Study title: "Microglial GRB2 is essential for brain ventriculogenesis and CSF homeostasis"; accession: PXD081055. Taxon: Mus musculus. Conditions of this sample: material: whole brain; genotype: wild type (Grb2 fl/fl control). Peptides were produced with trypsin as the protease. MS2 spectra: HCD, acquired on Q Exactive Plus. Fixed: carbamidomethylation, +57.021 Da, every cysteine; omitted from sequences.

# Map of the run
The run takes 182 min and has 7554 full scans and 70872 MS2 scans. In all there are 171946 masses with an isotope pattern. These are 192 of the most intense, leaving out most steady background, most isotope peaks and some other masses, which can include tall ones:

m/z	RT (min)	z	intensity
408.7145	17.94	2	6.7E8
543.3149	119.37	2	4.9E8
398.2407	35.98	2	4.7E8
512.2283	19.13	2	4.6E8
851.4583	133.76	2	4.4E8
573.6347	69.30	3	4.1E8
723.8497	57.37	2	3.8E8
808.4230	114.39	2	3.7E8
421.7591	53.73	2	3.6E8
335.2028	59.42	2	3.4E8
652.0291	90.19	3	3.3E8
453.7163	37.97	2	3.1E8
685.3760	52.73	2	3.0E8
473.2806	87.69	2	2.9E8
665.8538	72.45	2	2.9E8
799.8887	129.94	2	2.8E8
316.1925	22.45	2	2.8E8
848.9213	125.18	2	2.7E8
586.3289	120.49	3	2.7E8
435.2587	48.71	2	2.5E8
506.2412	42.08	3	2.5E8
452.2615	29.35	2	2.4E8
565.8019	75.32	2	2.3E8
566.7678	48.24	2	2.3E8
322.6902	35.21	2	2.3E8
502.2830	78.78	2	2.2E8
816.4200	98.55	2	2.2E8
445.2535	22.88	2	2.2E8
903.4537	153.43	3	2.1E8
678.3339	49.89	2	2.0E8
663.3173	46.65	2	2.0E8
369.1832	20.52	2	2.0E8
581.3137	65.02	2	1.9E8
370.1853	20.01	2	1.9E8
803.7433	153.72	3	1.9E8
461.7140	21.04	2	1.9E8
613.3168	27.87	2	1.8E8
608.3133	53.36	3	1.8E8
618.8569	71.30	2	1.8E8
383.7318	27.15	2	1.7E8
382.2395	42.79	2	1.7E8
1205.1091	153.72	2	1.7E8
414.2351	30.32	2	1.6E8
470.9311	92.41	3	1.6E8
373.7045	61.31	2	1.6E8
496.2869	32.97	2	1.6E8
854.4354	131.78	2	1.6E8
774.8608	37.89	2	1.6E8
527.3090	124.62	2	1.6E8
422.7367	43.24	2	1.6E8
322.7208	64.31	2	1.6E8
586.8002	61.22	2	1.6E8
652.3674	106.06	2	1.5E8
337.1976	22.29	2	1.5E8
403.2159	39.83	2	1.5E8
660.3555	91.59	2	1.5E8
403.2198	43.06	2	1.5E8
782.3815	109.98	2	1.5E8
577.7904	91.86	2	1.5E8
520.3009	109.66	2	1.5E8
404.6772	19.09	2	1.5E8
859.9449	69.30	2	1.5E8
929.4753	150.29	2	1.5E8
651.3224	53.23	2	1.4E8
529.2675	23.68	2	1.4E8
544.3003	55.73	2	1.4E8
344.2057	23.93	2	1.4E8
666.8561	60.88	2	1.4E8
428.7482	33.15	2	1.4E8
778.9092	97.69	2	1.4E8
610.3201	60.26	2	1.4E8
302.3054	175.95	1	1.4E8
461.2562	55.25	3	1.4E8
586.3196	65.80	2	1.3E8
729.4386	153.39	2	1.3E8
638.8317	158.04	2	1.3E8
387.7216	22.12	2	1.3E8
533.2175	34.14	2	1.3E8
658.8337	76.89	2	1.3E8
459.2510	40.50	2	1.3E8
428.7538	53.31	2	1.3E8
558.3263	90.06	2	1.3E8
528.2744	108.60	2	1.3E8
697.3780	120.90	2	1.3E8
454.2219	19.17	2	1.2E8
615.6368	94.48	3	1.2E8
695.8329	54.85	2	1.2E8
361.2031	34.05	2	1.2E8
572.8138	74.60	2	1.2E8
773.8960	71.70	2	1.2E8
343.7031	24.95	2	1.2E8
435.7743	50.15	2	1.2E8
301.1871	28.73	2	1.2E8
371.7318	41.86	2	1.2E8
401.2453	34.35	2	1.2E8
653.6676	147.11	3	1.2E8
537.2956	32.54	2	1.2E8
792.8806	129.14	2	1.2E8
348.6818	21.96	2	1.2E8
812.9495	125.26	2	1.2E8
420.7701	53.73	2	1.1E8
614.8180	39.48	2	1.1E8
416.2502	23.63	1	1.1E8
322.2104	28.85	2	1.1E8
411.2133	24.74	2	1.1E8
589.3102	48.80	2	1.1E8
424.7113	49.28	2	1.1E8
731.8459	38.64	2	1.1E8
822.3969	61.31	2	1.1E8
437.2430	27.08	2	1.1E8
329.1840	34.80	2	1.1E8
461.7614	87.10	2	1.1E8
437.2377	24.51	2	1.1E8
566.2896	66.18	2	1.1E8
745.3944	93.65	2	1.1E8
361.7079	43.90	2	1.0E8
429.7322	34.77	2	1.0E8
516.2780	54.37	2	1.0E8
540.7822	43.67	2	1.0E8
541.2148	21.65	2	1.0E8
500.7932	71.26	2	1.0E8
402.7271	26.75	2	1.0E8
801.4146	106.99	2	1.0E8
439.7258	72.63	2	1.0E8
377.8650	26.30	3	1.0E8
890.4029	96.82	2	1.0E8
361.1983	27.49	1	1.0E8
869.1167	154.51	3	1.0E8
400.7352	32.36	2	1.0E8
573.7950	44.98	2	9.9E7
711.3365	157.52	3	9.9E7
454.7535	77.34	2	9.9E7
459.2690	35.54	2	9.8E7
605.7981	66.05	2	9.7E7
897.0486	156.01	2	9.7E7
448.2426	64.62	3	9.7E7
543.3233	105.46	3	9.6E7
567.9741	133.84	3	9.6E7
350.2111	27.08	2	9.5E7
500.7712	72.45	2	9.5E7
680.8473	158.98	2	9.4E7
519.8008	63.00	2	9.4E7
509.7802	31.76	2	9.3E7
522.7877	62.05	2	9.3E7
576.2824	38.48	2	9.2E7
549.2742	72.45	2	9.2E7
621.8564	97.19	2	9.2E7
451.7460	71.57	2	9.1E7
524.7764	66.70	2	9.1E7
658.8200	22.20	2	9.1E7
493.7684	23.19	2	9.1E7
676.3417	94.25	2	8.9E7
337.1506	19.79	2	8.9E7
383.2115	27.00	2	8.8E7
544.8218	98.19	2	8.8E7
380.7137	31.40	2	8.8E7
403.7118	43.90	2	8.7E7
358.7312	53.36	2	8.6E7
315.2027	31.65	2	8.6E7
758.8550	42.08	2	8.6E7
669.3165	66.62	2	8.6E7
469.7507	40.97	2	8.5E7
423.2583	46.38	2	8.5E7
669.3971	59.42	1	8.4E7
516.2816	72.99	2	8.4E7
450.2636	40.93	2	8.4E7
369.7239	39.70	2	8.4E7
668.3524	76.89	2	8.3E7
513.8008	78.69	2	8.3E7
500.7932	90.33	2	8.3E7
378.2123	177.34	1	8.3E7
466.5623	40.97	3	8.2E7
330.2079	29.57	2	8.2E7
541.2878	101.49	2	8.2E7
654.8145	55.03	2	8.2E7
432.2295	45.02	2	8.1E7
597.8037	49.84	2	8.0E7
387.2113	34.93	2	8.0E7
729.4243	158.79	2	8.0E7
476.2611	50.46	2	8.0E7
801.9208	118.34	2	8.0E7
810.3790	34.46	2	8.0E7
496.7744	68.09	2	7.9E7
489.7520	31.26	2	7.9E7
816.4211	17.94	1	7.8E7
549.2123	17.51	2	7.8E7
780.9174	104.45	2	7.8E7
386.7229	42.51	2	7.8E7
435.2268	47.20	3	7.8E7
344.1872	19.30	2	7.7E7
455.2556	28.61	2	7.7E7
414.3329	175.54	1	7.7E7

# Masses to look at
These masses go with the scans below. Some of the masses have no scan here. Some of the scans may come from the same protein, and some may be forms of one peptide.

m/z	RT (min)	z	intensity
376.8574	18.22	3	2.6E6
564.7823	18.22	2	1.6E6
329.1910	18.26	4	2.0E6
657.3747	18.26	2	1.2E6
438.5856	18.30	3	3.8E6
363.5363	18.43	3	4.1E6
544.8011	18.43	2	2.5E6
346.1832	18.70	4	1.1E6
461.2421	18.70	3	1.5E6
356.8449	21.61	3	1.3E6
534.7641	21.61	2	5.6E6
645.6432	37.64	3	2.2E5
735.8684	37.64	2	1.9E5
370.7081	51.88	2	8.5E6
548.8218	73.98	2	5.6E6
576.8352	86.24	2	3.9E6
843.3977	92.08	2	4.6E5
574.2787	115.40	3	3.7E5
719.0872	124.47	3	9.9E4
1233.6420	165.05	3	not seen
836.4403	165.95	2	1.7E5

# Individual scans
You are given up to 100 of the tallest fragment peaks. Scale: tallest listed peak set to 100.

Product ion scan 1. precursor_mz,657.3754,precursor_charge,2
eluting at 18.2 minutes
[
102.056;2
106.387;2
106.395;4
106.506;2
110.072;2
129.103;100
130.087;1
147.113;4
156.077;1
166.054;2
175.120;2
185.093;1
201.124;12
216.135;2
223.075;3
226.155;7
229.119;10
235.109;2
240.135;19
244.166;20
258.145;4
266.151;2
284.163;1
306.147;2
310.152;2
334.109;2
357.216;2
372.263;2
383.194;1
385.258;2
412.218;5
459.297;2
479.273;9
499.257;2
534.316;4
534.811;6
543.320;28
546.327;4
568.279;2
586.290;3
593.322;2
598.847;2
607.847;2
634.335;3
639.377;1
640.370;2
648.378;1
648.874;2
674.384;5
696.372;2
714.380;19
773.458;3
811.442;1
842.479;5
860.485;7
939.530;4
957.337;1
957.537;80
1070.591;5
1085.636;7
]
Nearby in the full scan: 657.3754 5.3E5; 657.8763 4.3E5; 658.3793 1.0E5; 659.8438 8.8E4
What it could be:
* VEKPSVQSSKPK (confidence 0.99)
From: Microtubule-associated protein 6 (Map6, Q7TSJ2)
Assigned peaks:
  102.06 imm(E)
  129.10 y1-H2O
  130.09 y1-NH3
  147.11 y1
  185.09 int. PS
  201.12 a2
  216.14 int. SK
  226.16 y2-H2O
  229.12 b2
  240.14 int. EK-H2O
  244.17 y2
  258.15 int. EK
  266.15 int. PSV-H2O
  284.16 int. PSV
  357.22 b3
  372.26 y3
  412.22 int. PSVQ
  459.30 y4
  479.27 y9++
  534.32 y10-H2O++
  534.81 y10-NH3++
  543.32 y10++
  546.33 y5
  586.29 int. PSVQSS
  607.85 y11++
  640.37 b6
  648.38 precursor-H2O++
  648.87 precursor-NH3++
  674.38 y6
  773.46 y7
  842.48 y8-H2O
  860.49 y8
  939.53 y9-H2O
  957.54 y9
  1070.59 b10
  1085.64 y10

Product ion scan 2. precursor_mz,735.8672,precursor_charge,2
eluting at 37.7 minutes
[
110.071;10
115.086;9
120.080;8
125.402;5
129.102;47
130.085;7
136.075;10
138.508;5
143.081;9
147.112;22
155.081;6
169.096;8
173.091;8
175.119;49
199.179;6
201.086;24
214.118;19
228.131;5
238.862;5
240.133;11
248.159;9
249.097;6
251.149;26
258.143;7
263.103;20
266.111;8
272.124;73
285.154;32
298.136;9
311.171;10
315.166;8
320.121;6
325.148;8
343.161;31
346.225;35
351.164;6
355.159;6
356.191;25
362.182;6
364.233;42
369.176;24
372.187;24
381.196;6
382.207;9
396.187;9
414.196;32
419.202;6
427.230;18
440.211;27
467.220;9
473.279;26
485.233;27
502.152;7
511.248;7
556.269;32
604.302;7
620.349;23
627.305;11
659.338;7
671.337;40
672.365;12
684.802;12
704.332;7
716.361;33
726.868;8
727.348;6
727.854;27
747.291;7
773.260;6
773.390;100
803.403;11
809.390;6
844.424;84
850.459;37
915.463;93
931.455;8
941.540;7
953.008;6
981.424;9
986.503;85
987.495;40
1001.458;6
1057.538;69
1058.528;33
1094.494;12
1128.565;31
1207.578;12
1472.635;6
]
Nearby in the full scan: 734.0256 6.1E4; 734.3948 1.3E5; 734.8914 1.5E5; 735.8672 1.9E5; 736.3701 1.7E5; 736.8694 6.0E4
What it could be:
* AEAAAAAAAGGGEGLQR (confidence 0.99)
From: Adenylate cyclase type 2 (Adcy2, Q80TL1)
Assigned peaks:
  115.09 int. AA-CO
  143.08 int. AA
  173.09 a2
  175.12 y1
  201.09 b2
  214.12 int. AAA
  272.12 b3
  285.15 int. AAAA
  315.17 a4
  325.15 b4-H2O
  343.16 b4
  396.19 b5-H2O
  414.20 b5
  467.22 b6-H2O
  473.28 y4
  485.23 b6
  556.27 b7
  627.31 b8
  659.34 y6
  716.36 y7
  726.87 precursor-H2O++
  727.35 precursor-NH3++
  773.39 y8
  844.42 y9
  915.46 y10
  986.50 y11
  1057.54 y12
  1128.57 y13

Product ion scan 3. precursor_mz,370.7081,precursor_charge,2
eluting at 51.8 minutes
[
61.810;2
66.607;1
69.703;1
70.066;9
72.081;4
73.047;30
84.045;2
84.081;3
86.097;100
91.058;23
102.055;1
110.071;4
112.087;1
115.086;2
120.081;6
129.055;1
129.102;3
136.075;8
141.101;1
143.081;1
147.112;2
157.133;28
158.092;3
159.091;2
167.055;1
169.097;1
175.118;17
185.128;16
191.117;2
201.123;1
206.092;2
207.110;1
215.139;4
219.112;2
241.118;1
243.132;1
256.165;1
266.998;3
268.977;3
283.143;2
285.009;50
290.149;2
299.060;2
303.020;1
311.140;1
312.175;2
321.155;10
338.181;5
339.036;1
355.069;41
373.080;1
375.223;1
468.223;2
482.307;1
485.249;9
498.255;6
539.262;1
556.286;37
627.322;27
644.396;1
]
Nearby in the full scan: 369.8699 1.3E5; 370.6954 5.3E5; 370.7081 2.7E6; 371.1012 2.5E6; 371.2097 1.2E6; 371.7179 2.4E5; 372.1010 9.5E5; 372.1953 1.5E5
What it could be: unassigned

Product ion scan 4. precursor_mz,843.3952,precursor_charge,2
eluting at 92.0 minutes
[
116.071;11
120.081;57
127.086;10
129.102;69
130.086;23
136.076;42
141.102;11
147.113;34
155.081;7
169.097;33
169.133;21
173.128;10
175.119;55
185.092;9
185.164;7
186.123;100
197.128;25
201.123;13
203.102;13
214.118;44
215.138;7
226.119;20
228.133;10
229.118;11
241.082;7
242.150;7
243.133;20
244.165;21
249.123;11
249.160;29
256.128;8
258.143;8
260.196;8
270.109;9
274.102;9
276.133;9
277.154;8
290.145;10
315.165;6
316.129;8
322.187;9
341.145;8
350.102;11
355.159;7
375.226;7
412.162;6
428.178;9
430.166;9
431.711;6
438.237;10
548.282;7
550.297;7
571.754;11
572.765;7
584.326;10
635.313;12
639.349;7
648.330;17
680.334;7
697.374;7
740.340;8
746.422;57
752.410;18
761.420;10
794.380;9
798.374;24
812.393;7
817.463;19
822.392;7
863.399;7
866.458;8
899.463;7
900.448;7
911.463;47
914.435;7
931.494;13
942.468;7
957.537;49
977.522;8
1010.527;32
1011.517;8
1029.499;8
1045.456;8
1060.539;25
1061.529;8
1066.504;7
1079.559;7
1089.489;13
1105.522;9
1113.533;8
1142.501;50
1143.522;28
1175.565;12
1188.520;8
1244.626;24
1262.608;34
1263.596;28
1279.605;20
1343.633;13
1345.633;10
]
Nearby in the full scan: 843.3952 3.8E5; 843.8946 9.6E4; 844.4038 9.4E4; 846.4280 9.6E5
What it could be:
* YLM[Oxidation]SDENAPVFLDR (confidence 0.99)
From: 1-phosphatidylinositol 4,5-bisphosphate phosphodiesterase (Plcb4, Q91UZ1)
Assigned peaks:
  120.08 imm(F)
  136.08 imm(Y)
  175.12 y1
  249.16 a2
  277.15 b2
  290.15 y2
  350.10 int. M[Oxidation]SD
  550.30 y4
  746.42 y6
  817.46 y7
  931.49 y8
  1060.54 y9
  1175.57 y10
  1262.61 y11
  1345.63 y12-CH4SO

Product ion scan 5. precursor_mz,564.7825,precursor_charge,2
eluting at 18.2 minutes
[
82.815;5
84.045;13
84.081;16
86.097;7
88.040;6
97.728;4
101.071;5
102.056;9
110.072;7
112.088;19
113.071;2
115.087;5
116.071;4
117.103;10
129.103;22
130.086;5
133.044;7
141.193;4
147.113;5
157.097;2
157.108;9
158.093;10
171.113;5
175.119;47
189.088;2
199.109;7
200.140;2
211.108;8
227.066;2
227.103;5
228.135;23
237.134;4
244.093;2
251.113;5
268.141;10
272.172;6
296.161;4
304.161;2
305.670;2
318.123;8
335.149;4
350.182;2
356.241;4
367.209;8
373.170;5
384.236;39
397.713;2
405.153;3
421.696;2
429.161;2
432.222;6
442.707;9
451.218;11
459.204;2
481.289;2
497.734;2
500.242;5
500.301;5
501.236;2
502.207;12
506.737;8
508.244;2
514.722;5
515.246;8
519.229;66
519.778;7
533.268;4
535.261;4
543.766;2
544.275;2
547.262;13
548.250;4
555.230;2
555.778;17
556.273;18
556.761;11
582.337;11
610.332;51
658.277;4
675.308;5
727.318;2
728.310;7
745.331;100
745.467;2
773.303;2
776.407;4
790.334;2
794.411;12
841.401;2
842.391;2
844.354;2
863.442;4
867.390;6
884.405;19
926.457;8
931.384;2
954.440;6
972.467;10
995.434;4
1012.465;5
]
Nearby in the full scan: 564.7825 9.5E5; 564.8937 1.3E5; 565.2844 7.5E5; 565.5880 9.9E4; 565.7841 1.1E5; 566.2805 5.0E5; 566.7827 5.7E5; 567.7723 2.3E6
What it could be:
* VQRPEPSCR (confidence 0.99)
From: Microtubule-associated protein 6 (Map6, Q7TSJ2)
Assigned peaks:
  84.05 imm(E-H2O)
  101.07 imm(Q)
  102.06 imm(E)
  112.09 imm(R-NH3)
  133.04 imm(C(cam))
  157.11 y1-H2O
  158.09 y1-NH3
  175.12 y1
  199.11 int. PE-CO
  200.14 a2
  211.11 b2-NH3
  227.10 int. PE
  228.14 b2
  251.11 y4-H2O++
  305.67 b5++
  318.12 y2-NH3
  335.15 y2
  356.24 a3
  367.21 b3-NH3
  373.17 y6++
  384.24 b3
  397.71 b7++
  405.15 y3-NH3
  442.71 y7-NH3++
  451.22 y7++
  481.29 b4
  502.21 y4-NH3
  506.74 y8-NH3++
  515.25 y8++
  519.23 y4
  555.78 precursor-H2O++
  556.27 precursor-NH3++
  582.34 a5
  610.33 b5
  727.32 y6-H2O
  728.31 y6-NH3
  745.33 y6
  776.41 b7-H2O
  794.41 b7
  884.41 y7-NH3
  926.46 a8
  954.44 b8
  1012.47 y8-NH3

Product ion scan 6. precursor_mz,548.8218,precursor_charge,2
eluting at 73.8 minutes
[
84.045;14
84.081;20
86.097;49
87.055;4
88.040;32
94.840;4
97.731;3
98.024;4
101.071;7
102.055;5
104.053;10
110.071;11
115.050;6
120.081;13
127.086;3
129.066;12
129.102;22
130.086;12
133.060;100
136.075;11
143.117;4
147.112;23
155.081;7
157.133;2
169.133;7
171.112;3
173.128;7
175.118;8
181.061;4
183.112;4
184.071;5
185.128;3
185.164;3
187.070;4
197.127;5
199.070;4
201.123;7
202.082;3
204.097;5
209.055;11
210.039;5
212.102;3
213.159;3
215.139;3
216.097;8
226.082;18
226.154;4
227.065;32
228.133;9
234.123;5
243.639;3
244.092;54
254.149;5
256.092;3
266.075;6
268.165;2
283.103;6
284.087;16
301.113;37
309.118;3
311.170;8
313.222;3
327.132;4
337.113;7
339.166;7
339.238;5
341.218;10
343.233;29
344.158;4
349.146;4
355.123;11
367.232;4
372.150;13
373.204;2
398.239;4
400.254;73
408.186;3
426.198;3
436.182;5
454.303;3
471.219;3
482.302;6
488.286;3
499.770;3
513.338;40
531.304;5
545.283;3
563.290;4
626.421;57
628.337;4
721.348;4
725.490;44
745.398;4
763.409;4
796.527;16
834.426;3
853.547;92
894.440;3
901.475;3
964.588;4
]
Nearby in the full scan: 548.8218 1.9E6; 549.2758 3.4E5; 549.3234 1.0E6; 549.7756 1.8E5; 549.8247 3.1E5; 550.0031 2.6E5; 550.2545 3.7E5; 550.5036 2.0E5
What it could be:
* DQGAVLLGPVK (confidence 0.99)
From: Microtubule-associated protein 6 (Map6, Q7TSJ2)
Assigned peaks:
  84.05 imm(Q-NH3)
  84.08 imm(K-NH3)
  86.10 imm(L/I)
  88.04 a1
  101.07 imm(Q)
  127.09 int. GP-CO
  129.07 int. GA
  129.10 y1-H2O
  130.09 y1-NH3
  143.12 int. AV-CO
  147.11 y1
  155.08 int. GP
  169.13 int. PV-CO
  171.11 int. AV
  185.16 int. VL-CO
  197.13 int. PV
  213.16 int. VL
  216.10 a2
  226.08 b2-H2O
  227.07 b2-NH3
  228.13 int. GAV
  244.09 b2
  254.15 int. GPV
  268.17 int. LGP
  283.10 b3-H2O
  284.09 b3-NH3
  301.11 b3
  341.22 int. GAVL
  343.23 y3
  344.16 a4
  355.12 b4-NH3
  367.23 int. LGPV
  372.15 b4
  400.25 y4
  471.22 b5
  513.34 y5
  626.42 y6
  725.49 y7
  796.53 y8
  834.43 b9-NH3
  853.55 y9
  964.59 y10-NH3

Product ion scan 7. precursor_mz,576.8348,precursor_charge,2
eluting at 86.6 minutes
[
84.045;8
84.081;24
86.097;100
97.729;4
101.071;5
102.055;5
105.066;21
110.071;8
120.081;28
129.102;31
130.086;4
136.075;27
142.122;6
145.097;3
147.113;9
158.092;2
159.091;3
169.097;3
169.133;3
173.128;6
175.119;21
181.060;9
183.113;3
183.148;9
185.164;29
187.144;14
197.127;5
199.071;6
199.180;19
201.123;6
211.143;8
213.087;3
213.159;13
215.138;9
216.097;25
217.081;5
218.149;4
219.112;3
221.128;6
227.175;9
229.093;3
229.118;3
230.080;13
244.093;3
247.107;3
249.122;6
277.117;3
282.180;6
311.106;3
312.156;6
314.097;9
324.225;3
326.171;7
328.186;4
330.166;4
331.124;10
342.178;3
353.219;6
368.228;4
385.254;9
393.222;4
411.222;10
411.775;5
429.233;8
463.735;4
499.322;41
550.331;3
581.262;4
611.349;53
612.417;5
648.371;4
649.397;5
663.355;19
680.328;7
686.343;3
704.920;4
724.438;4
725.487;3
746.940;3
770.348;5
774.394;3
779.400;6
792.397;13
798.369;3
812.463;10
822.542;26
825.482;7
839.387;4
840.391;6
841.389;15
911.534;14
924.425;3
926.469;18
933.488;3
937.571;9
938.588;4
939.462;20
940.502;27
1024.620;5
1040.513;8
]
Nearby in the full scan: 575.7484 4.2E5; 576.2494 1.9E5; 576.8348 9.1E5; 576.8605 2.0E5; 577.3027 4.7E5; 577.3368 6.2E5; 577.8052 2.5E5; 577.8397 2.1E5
What it could be:
* SQDPIIPALAK (confidence 0.99)
From: Microtubule-associated protein 6 (Map6, Q7TSJ2)
Assigned peaks:
  84.05 imm(Q-NH3)
  84.08 imm(K-NH3)
  86.10 imm(L/I)
  101.07 imm(Q)
  129.10 y1-H2O
  130.09 y1-NH3
  147.11 y1
  199.07 b2-NH3
  201.12 y2-NH3
  216.10 b2
  218.15 y2
  282.18 int. IPA
  314.10 b3-NH3
  324.23 int. PII
  326.17 int. DPI
  331.12 b3
  353.22 int. PALA
  411.78 y8++
  499.32 y5
  725.49 y7
  822.54 y8
  937.57 y9

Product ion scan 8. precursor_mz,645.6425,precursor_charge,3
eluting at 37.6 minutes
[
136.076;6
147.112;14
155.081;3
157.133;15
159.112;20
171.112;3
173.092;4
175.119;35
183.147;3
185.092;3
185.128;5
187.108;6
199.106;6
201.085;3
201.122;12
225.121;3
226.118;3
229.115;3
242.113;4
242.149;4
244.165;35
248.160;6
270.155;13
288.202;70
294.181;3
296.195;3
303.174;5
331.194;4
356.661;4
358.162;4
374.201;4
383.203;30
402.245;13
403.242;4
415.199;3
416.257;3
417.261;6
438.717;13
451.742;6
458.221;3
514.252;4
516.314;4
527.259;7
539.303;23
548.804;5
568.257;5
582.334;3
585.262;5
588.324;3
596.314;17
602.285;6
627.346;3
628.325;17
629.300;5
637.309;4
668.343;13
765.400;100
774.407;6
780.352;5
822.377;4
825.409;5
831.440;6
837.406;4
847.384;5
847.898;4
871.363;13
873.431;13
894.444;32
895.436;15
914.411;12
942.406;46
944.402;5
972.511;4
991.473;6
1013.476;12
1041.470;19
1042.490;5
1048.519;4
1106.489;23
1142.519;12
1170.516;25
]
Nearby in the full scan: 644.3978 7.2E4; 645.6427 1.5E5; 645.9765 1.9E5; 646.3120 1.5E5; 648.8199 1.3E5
What it could be:
* [Acetyl]-AQERPSCAVEPEHVQR (confidence 0.99)
From: Cytidine deaminase (Cda, P56389)
Assigned peaks:
  171.11 int. AV
  175.12 y1
  185.09 int. PS
  242.11 b2
  270.16 y4++
  303.17 y2
  374.20 y6-H2O++
  383.20 y6++
  402.25 y3
  438.72 y7-H2O++
  527.26 b4
  539.30 y4
  668.34 y5
  765.40 y6
  871.36 b7
  894.44 y7
  914.41 a8
  942.41 b8
  1013.48 a9
  1041.47 b9
  1142.52 a10
  1170.52 b10

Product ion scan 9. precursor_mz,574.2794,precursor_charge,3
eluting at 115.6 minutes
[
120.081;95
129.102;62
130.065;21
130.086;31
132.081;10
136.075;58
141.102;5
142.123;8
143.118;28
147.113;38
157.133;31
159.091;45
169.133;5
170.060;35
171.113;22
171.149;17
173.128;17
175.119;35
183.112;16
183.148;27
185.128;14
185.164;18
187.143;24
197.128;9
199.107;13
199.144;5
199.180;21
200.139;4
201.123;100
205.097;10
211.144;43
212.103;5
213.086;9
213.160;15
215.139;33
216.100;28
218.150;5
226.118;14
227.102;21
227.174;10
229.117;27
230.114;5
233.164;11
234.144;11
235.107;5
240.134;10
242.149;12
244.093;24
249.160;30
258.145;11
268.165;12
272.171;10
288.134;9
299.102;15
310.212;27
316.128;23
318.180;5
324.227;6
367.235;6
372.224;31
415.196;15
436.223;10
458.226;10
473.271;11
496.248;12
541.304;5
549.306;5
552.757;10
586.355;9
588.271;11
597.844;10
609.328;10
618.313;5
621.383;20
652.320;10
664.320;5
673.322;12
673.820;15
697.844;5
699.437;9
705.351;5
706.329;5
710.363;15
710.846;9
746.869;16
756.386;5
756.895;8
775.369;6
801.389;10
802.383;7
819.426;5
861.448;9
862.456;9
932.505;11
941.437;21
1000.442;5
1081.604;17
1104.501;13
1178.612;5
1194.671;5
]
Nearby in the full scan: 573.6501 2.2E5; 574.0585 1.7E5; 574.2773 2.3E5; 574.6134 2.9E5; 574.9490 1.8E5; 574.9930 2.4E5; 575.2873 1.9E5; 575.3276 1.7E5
What it could be:
* DLFGLASSEHDLSMAK (confidence 0.99)
From: DCC-interacting protein 13-beta (Appl2, Q8K3G9)
Assigned peaks:
  120.08 imm(F)
  129.10 y1-H2O
  130.09 y1-NH3
  147.11 y1
  200.14 y2-H2O
  201.12 a2
  218.15 y2
  229.12 b2
  242.15 int. GLA
  318.18 int. LFG
  415.20 b4-H2O
  436.22 y4
  549.31 y5
  552.76 y10++
  588.27 y11++
  664.32 y13-H2O++
  673.32 y13++
  673.82 y13++ iso1
  746.87 y14++
  801.39 y7
  1000.44 y9-NH3
  1104.50 y10

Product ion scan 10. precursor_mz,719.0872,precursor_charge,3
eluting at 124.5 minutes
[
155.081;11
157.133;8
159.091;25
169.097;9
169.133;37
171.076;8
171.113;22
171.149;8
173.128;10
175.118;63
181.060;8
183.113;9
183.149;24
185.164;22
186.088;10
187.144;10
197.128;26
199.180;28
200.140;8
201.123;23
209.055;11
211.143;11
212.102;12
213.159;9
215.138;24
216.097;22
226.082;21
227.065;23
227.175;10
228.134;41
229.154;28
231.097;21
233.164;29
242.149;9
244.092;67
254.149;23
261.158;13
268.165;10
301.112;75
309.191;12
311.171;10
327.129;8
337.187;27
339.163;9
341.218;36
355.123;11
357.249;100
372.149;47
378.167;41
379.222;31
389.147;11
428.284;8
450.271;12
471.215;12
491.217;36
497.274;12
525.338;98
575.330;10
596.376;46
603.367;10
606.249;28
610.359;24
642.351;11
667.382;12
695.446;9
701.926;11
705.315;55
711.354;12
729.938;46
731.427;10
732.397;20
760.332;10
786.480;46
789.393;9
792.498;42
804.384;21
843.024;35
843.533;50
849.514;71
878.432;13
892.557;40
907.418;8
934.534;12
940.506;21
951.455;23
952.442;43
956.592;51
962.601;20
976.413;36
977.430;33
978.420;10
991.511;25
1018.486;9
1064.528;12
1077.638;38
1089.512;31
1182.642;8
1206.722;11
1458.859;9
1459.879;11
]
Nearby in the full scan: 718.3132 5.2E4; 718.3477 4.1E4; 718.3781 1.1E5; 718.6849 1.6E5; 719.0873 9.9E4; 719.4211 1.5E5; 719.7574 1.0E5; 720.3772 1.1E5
Compared with scan 6, this peptide measures about 1058.61 Da heavier. Shared peaks include that scan's b2, b3, b4 and b5. Shifted by that mass: scan 6's y4 to 1458.86 (y15 here).
What it could be:
* DQGAVLLGPVKDLGPVAPAPIK (confidence 0.99)
From: Microtubule-associated protein 6 (Map6, Q7TSJ2)
Assigned peaks:
  216.10 a2
  226.08 b2-H2O
  227.07 b2-NH3
  228.13 int. GAV
  244.09 b2
  254.15 int. GPV
  268.17 int. LGP
  301.11 b3
  337.19 int. APAP
  341.22 int. GAVL
  355.12 b4-NH3
  357.25 y3
  372.15 b4
  428.28 y4
  471.22 b5
  525.34 y5
  596.38 y6
  603.37 y12++
  610.36 int. PVKDLG
  695.45 y7
  729.94 y15++
  786.48 y16++
  792.50 y8
  843.02 y17++
  843.53 y17++ iso1
  849.51 y9
  892.56 y18++
  956.59 y20++
  962.60 y10
  1077.64 y11
  1458.86 y15

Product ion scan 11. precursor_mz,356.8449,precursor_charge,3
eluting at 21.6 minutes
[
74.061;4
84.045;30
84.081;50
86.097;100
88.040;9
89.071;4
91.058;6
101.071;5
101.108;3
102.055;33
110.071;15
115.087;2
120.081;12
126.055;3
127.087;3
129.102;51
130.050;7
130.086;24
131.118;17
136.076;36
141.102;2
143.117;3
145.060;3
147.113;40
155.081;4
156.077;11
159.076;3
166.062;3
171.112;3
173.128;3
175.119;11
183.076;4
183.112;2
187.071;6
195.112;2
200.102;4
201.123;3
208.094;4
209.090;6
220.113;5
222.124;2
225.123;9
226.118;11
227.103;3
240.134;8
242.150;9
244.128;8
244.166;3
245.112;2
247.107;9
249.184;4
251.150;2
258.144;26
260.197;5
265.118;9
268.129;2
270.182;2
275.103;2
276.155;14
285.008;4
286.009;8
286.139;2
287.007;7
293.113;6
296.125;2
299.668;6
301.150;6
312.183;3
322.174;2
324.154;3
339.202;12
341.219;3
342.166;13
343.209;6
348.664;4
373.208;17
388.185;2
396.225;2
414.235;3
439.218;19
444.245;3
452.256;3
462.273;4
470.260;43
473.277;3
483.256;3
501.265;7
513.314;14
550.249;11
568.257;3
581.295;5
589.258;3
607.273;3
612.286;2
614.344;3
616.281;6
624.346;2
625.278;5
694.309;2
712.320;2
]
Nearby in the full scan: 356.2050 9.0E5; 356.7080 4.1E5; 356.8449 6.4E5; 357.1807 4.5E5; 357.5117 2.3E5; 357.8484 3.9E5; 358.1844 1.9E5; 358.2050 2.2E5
What it could be:
* DKLSGEYEK (confidence 0.99)
From: Heat shock 70 kDa protein 4 (Hspa4, Q61316)
Assigned peaks:
  74.06 y1++
  84.05 imm(E-H2O)
  84.08 imm(K-NH3)
  86.10 imm(L/I)
  88.04 a1
  101.11 imm(K)
  102.06 imm(E)
  129.10 y1-H2O
  130.09 y1-NH3
  136.08 imm(Y)
  147.11 y1
  220.11 y3++
  226.12 b2-H2O
  227.10 b2-NH3
  244.13 b2
  258.14 y2-H2O
  276.16 y2
  339.20 b3-H2O
  388.19 b7-H2O++
  439.22 y3
  444.25 b4
  483.26 b5-H2O
  501.27 b5
  550.25 y4-H2O
  568.26 y4
  607.27 y5-H2O
  625.28 y5
  694.31 y6-H2O
  712.32 y6

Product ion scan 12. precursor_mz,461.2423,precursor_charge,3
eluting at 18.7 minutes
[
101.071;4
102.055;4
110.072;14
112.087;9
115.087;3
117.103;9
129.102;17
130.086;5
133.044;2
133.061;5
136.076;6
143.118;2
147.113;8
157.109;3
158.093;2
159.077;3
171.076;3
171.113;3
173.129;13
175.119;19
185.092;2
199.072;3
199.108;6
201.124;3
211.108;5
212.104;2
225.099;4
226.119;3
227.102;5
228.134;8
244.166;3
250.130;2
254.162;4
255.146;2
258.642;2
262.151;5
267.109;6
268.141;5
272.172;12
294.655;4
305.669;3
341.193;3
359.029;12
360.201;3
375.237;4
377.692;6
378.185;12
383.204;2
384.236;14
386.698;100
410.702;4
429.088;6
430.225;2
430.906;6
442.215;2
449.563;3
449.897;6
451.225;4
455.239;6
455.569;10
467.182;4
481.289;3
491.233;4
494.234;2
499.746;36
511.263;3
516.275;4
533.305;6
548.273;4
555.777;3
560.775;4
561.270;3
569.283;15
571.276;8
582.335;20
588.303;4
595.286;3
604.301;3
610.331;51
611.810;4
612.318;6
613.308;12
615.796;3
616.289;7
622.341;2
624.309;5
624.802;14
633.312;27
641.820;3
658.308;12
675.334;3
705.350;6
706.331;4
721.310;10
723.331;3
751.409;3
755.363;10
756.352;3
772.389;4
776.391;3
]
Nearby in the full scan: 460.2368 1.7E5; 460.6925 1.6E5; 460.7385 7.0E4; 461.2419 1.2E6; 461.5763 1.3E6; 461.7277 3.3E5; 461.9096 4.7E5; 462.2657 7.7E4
Relative to scan 5, the neutral mass is about 253.15 Da heavier. The peaks in common include scan 5's b2, b3, b4, b5, b5++ and y1. Moved by the same mass, divided by the ion's charge: scan 5's y2 to 588.30 (y4 here), y4 to 772.39 (y6 here), y6++ to 499.75 (y8++ here), y8++ to 641.82 (y10++ here).
What it could be:
* VQRPEPSCRPR (confidence 0.99)
From: Microtubule-associated protein 6 (Map6, Q7TSJ2)
Assigned peaks:
  101.07 imm(Q)
  102.06 imm(E)
  112.09 imm(R-NH3)
  133.04 imm(C(cam))
  157.11 y1-H2O
  158.09 y1-NH3
  175.12 y1
  185.09 int. PS
  199.11 int. PE-CO
  211.11 b2-NH3
  227.10 int. PE
  228.13 b2
  254.16 y2-H2O
  255.15 y2-NH3
  272.17 y2
  294.66 y4++
  305.67 b5++
  377.69 y6-H2O++
  378.19 y6-NH3++
  383.20 int. RPE
  384.24 b3
  386.70 y6++
  442.22 y7-H2O++
  455.24 precursor-H2O+++
  455.57 precursor-NH3+++
  481.29 b4
  491.23 y8-NH3++
  499.75 y8++
  511.26 int. QRPE
  555.78 b9++
  569.28 y9-NH3++
  571.28 y4-NH3
  582.34 a5
  588.30 y4
  604.30 b10++
  610.33 b5
  633.31 y10-NH3++
  641.82 y10++
  658.31 y5-NH3
  675.33 y5
  755.36 y6-NH3
  772.39 y6

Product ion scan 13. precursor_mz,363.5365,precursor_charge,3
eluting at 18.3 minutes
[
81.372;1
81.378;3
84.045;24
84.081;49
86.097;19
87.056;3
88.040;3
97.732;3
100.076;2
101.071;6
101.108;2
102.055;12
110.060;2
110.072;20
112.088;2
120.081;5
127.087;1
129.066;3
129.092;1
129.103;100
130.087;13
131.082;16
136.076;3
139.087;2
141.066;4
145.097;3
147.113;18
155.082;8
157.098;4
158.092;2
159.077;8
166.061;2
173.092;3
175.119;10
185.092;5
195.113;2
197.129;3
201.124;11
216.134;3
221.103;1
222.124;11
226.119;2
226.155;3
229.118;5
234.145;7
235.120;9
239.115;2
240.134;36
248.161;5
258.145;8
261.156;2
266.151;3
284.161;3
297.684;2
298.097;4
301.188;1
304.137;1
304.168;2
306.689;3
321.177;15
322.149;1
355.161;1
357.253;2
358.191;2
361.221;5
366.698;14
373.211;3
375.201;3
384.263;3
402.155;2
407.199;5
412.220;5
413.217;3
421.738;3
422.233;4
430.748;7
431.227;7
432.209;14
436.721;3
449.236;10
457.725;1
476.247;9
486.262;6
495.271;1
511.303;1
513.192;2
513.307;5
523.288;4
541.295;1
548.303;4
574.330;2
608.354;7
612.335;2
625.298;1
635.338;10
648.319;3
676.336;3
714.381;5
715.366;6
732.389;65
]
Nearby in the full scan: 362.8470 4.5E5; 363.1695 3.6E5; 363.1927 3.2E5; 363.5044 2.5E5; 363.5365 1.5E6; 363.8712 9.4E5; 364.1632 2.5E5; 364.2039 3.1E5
Against scan 1, the neutral mass is about 225.15 Da lighter. The peaks in common include that scan's b2 and y1. Shifted by that mass: scan 1's y4 to 234.15 (y2 here), y5 to 321.18 (y3 here), y6 to 449.24 (y4 here), y7 to 548.30 (y5 here), y8 to 635.34 (y6 here).
What it could be:
* VEKPSVQSSK (confidence 0.99)
From: Microtubule-associated protein 6 (Map6, Q7TSJ2)
Assigned peaks:
  84.05 imm(E-H2O)
  84.08 imm(K-NH3)
  101.07 imm(Q)
  101.11 imm(K)
  102.06 imm(E)
  129.10 y1-H2O
  130.09 y1-NH3
  147.11 y1
  201.12 a2
  216.13 y2-H2O
  229.12 b2
  234.15 y2
  266.15 int. PSV-H2O
  284.16 int. PSV
  321.18 y3
  366.70 y7++
  412.22 int. PSVQ
  421.74 y8-H2O++
  422.23 y8-NH3++
  430.75 y8++
  431.23 y4-H2O
  432.21 y4-NH3
  449.24 y4
  486.26 y9-H2O++
  495.27 y9++
  513.31 a5
  523.29 b5-H2O
  541.30 b5
  548.30 y5
  635.34 y6
  714.38 y7-H2O
  715.37 y7-NH3
  732.39 y7

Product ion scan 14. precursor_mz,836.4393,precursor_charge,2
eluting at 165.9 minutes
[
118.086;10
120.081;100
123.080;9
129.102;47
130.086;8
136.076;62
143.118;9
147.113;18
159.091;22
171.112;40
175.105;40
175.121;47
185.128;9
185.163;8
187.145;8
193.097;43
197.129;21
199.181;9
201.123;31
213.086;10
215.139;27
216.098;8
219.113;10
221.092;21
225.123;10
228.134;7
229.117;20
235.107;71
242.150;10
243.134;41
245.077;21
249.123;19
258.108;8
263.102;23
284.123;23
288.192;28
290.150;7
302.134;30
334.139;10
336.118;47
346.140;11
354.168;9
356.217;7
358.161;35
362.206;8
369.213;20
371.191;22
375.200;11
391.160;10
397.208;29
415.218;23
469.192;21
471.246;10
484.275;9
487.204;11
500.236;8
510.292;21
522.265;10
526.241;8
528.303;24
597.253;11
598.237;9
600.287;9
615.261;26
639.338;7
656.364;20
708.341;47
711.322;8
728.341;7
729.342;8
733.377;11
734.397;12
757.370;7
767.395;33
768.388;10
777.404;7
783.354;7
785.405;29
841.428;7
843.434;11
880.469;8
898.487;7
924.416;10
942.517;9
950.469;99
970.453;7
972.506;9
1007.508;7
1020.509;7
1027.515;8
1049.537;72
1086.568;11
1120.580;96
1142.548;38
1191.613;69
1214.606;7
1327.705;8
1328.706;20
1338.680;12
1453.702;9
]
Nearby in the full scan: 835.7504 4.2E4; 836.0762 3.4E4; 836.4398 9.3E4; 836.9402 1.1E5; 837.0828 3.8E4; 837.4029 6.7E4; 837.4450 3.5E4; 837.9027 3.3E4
What it could be:
* ETALLQELEDLELGV (confidence 0.99)
From: Eukaryotic translation initiation factor 2A (Eif2a, Q8BJW6)
Assigned peaks:
  118.09 y1
  175.11 y2
  213.09 b2-H2O
  284.12 b3-H2O
  288.19 y3
  302.13 b3
  397.21 b4-H2O
  415.22 b4
  510.29 b5-H2O
  528.30 b5
  639.34 b6-NH3
  656.36 b6
  767.40 b7-H2O
  785.41 b7
  880.47 b8-H2O
  898.49 b8
  1142.55 b10

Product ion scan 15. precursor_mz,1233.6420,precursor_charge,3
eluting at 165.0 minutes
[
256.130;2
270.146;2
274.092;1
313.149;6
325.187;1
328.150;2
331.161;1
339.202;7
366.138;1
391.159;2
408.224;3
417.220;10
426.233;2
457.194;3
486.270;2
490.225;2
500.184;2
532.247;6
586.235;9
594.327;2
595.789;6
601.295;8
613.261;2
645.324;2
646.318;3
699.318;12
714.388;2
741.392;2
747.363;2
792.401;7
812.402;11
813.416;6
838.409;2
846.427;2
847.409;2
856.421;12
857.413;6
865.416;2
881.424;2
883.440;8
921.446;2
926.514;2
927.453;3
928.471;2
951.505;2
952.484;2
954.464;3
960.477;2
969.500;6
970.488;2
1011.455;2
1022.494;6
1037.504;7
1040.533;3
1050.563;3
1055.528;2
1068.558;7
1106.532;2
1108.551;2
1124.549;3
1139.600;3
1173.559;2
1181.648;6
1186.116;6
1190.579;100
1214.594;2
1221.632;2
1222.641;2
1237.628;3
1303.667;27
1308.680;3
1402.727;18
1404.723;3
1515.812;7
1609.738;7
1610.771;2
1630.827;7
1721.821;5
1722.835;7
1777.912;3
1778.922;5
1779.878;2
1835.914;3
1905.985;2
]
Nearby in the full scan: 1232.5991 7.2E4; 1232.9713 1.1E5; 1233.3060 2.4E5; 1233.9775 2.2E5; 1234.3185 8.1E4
What it could be:
* ATASIPETEELIAPGTPIQFDIVLPATEFLDQNR as its M+2 isotope (confidence 0.90)
From: DCC-interacting protein 13-beta (Appl2, Q8K3G9)
Assigned peaks:
  256.13 int. PGT
  270.15 int. PAT
  313.15 b4-H2O
  328.15 int. PET
  331.16 b4
  339.20 int. PIQ
  391.16 int. QFD
  417.22 y3
  426.23 b5-H2O
  457.19 int. PETE
  486.27 int. PIQF
  532.25 y4
  586.24 int. PETEE
  594.33 int. PGTPIQ
  595.79 y10++
  601.30 int. PIQFD
  645.32 y5
  699.32 int. PETEEL
  792.40 y6
  921.45 y7
  1011.46 b10-H2O
  1022.49 y8
  1124.55 b11-H2O
  1173.56 y10-NH3
  1186.12 y21++
  1190.58 y10
  1221.63 y22++
  1237.63 b12-H2O
  1303.67 y11
  1308.68 b13-H2O
  1402.73 y12
  1515.81 y13
  1630.83 y14
  1777.91 y15
  1778.92 y15 iso1
  1905.99 y16

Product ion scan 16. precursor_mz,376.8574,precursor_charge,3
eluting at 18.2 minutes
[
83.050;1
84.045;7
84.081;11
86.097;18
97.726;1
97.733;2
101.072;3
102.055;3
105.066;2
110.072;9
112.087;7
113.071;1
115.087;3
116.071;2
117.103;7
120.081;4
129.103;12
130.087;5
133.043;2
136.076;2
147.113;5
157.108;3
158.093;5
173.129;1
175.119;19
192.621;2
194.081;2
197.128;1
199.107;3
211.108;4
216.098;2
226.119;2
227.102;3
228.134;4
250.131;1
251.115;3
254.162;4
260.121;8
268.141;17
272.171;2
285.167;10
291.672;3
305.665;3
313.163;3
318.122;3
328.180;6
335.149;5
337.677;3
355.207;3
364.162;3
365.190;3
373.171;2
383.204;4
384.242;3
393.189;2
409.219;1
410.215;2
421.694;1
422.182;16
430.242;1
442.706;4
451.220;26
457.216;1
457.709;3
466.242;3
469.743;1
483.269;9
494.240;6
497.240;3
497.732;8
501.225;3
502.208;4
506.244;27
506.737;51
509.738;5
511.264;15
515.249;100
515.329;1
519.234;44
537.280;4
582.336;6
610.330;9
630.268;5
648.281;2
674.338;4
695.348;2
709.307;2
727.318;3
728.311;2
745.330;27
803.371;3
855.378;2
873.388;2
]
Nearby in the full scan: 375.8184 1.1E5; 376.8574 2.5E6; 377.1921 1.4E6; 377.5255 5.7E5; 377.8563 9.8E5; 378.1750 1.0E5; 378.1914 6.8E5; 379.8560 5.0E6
Same neutral mass as scan 5, at another charge and at about the same time. The peaks in common include that scan's b5, y1, y2, y4, y6, y6++, y7++ and y8++.
What it could be:
* VQRPEPSCR (confidence 0.99)
From: Microtubule-associated protein 6 (Map6, Q7TSJ2)
Assigned peaks:
  84.05 imm(E-H2O)
  101.07 imm(Q)
  102.06 imm(E)
  112.09 imm(R-NH3)
  133.04 imm(C(cam))
  157.11 y1-H2O
  158.09 y1-NH3
  175.12 y1
  192.62 b3++
  199.11 int. PE-CO
  211.11 b2-NH3
  227.10 int. PE
  228.13 b2
  251.12 y4-H2O++
  254.16 int. RP
  260.12 y4++
  285.17 int. QR
  318.12 y2-NH3
  335.15 y2
  364.16 y6-H2O++
  373.17 y6++
  383.20 int. RPE
  422.18 y3
  442.71 y7-NH3++
  451.22 y7++
  501.23 y4-H2O
  502.21 y4-NH3
  506.24 y8-H2O++
  506.74 y8-NH3++
  511.26 int. QRPE
  515.25 y8++
  519.23 y4
  582.34 a5
  610.33 b5
  630.27 y5-H2O
  648.28 y5
  727.32 y6-H2O
  745.33 y6

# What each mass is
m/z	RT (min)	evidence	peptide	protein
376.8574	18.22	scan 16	VQRPEPSCR	Map6
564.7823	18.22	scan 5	VQRPEPSCR	Map6
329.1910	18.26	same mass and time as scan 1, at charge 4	VEKPSVQSSKPK	Map6
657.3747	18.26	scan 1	VEKPSVQSSKPK	Map6
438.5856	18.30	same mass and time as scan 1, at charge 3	VEKPSVQSSKPK	Map6
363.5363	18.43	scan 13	VEKPSVQSSK	Map6
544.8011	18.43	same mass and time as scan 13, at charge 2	VEKPSVQSSK	Map6
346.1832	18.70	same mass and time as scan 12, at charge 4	VQRPEPSCRPR	Map6
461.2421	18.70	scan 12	VQRPEPSCRPR	Map6
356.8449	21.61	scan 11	DKLSGEYEK	Hspa4
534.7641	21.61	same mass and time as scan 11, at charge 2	DKLSGEYEK	Hspa4
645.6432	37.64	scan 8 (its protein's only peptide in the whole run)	[Acetyl]-AQERPSCAVEPEHVQR	Cda (rests on one peptide)
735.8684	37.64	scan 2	AEAAAAAAAGGGEGLQR	Adcy2
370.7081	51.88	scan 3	unknown	-
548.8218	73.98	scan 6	DQGAVLLGPVK	Map6
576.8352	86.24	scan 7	SQDPIIPALAK	Map6
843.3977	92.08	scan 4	YLM[Oxidation]SDENAPVFLDR	Plcb4
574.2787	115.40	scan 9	DLFGLASSEHDLSMAK	Appl2
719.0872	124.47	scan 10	DQGAVLLGPVKDLGPVAPAPIK	Map6
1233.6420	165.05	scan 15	ATASIPETEELIAPGTPIQFDIVLPATEFLDQNR as its M+2 isotope	Appl2
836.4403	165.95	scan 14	ETALLQELEDLELGV	Eif2a

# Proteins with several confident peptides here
- Scans 1, 5, 6, 7, 10, 12, 13 and 16: 7 peptides of Microtubule-associated protein 6 (Map6, Q7TSJ2). These scans cover residues 128-138, 503-514, 641-662 and 808-818 of its 906 residues.
- Scans 9 and 15: 2 peptides of DCC-interacting protein 13-beta (Appl2, Q8K3G9). These scans cover residues 131-146 and 431-464 of its 662 residues.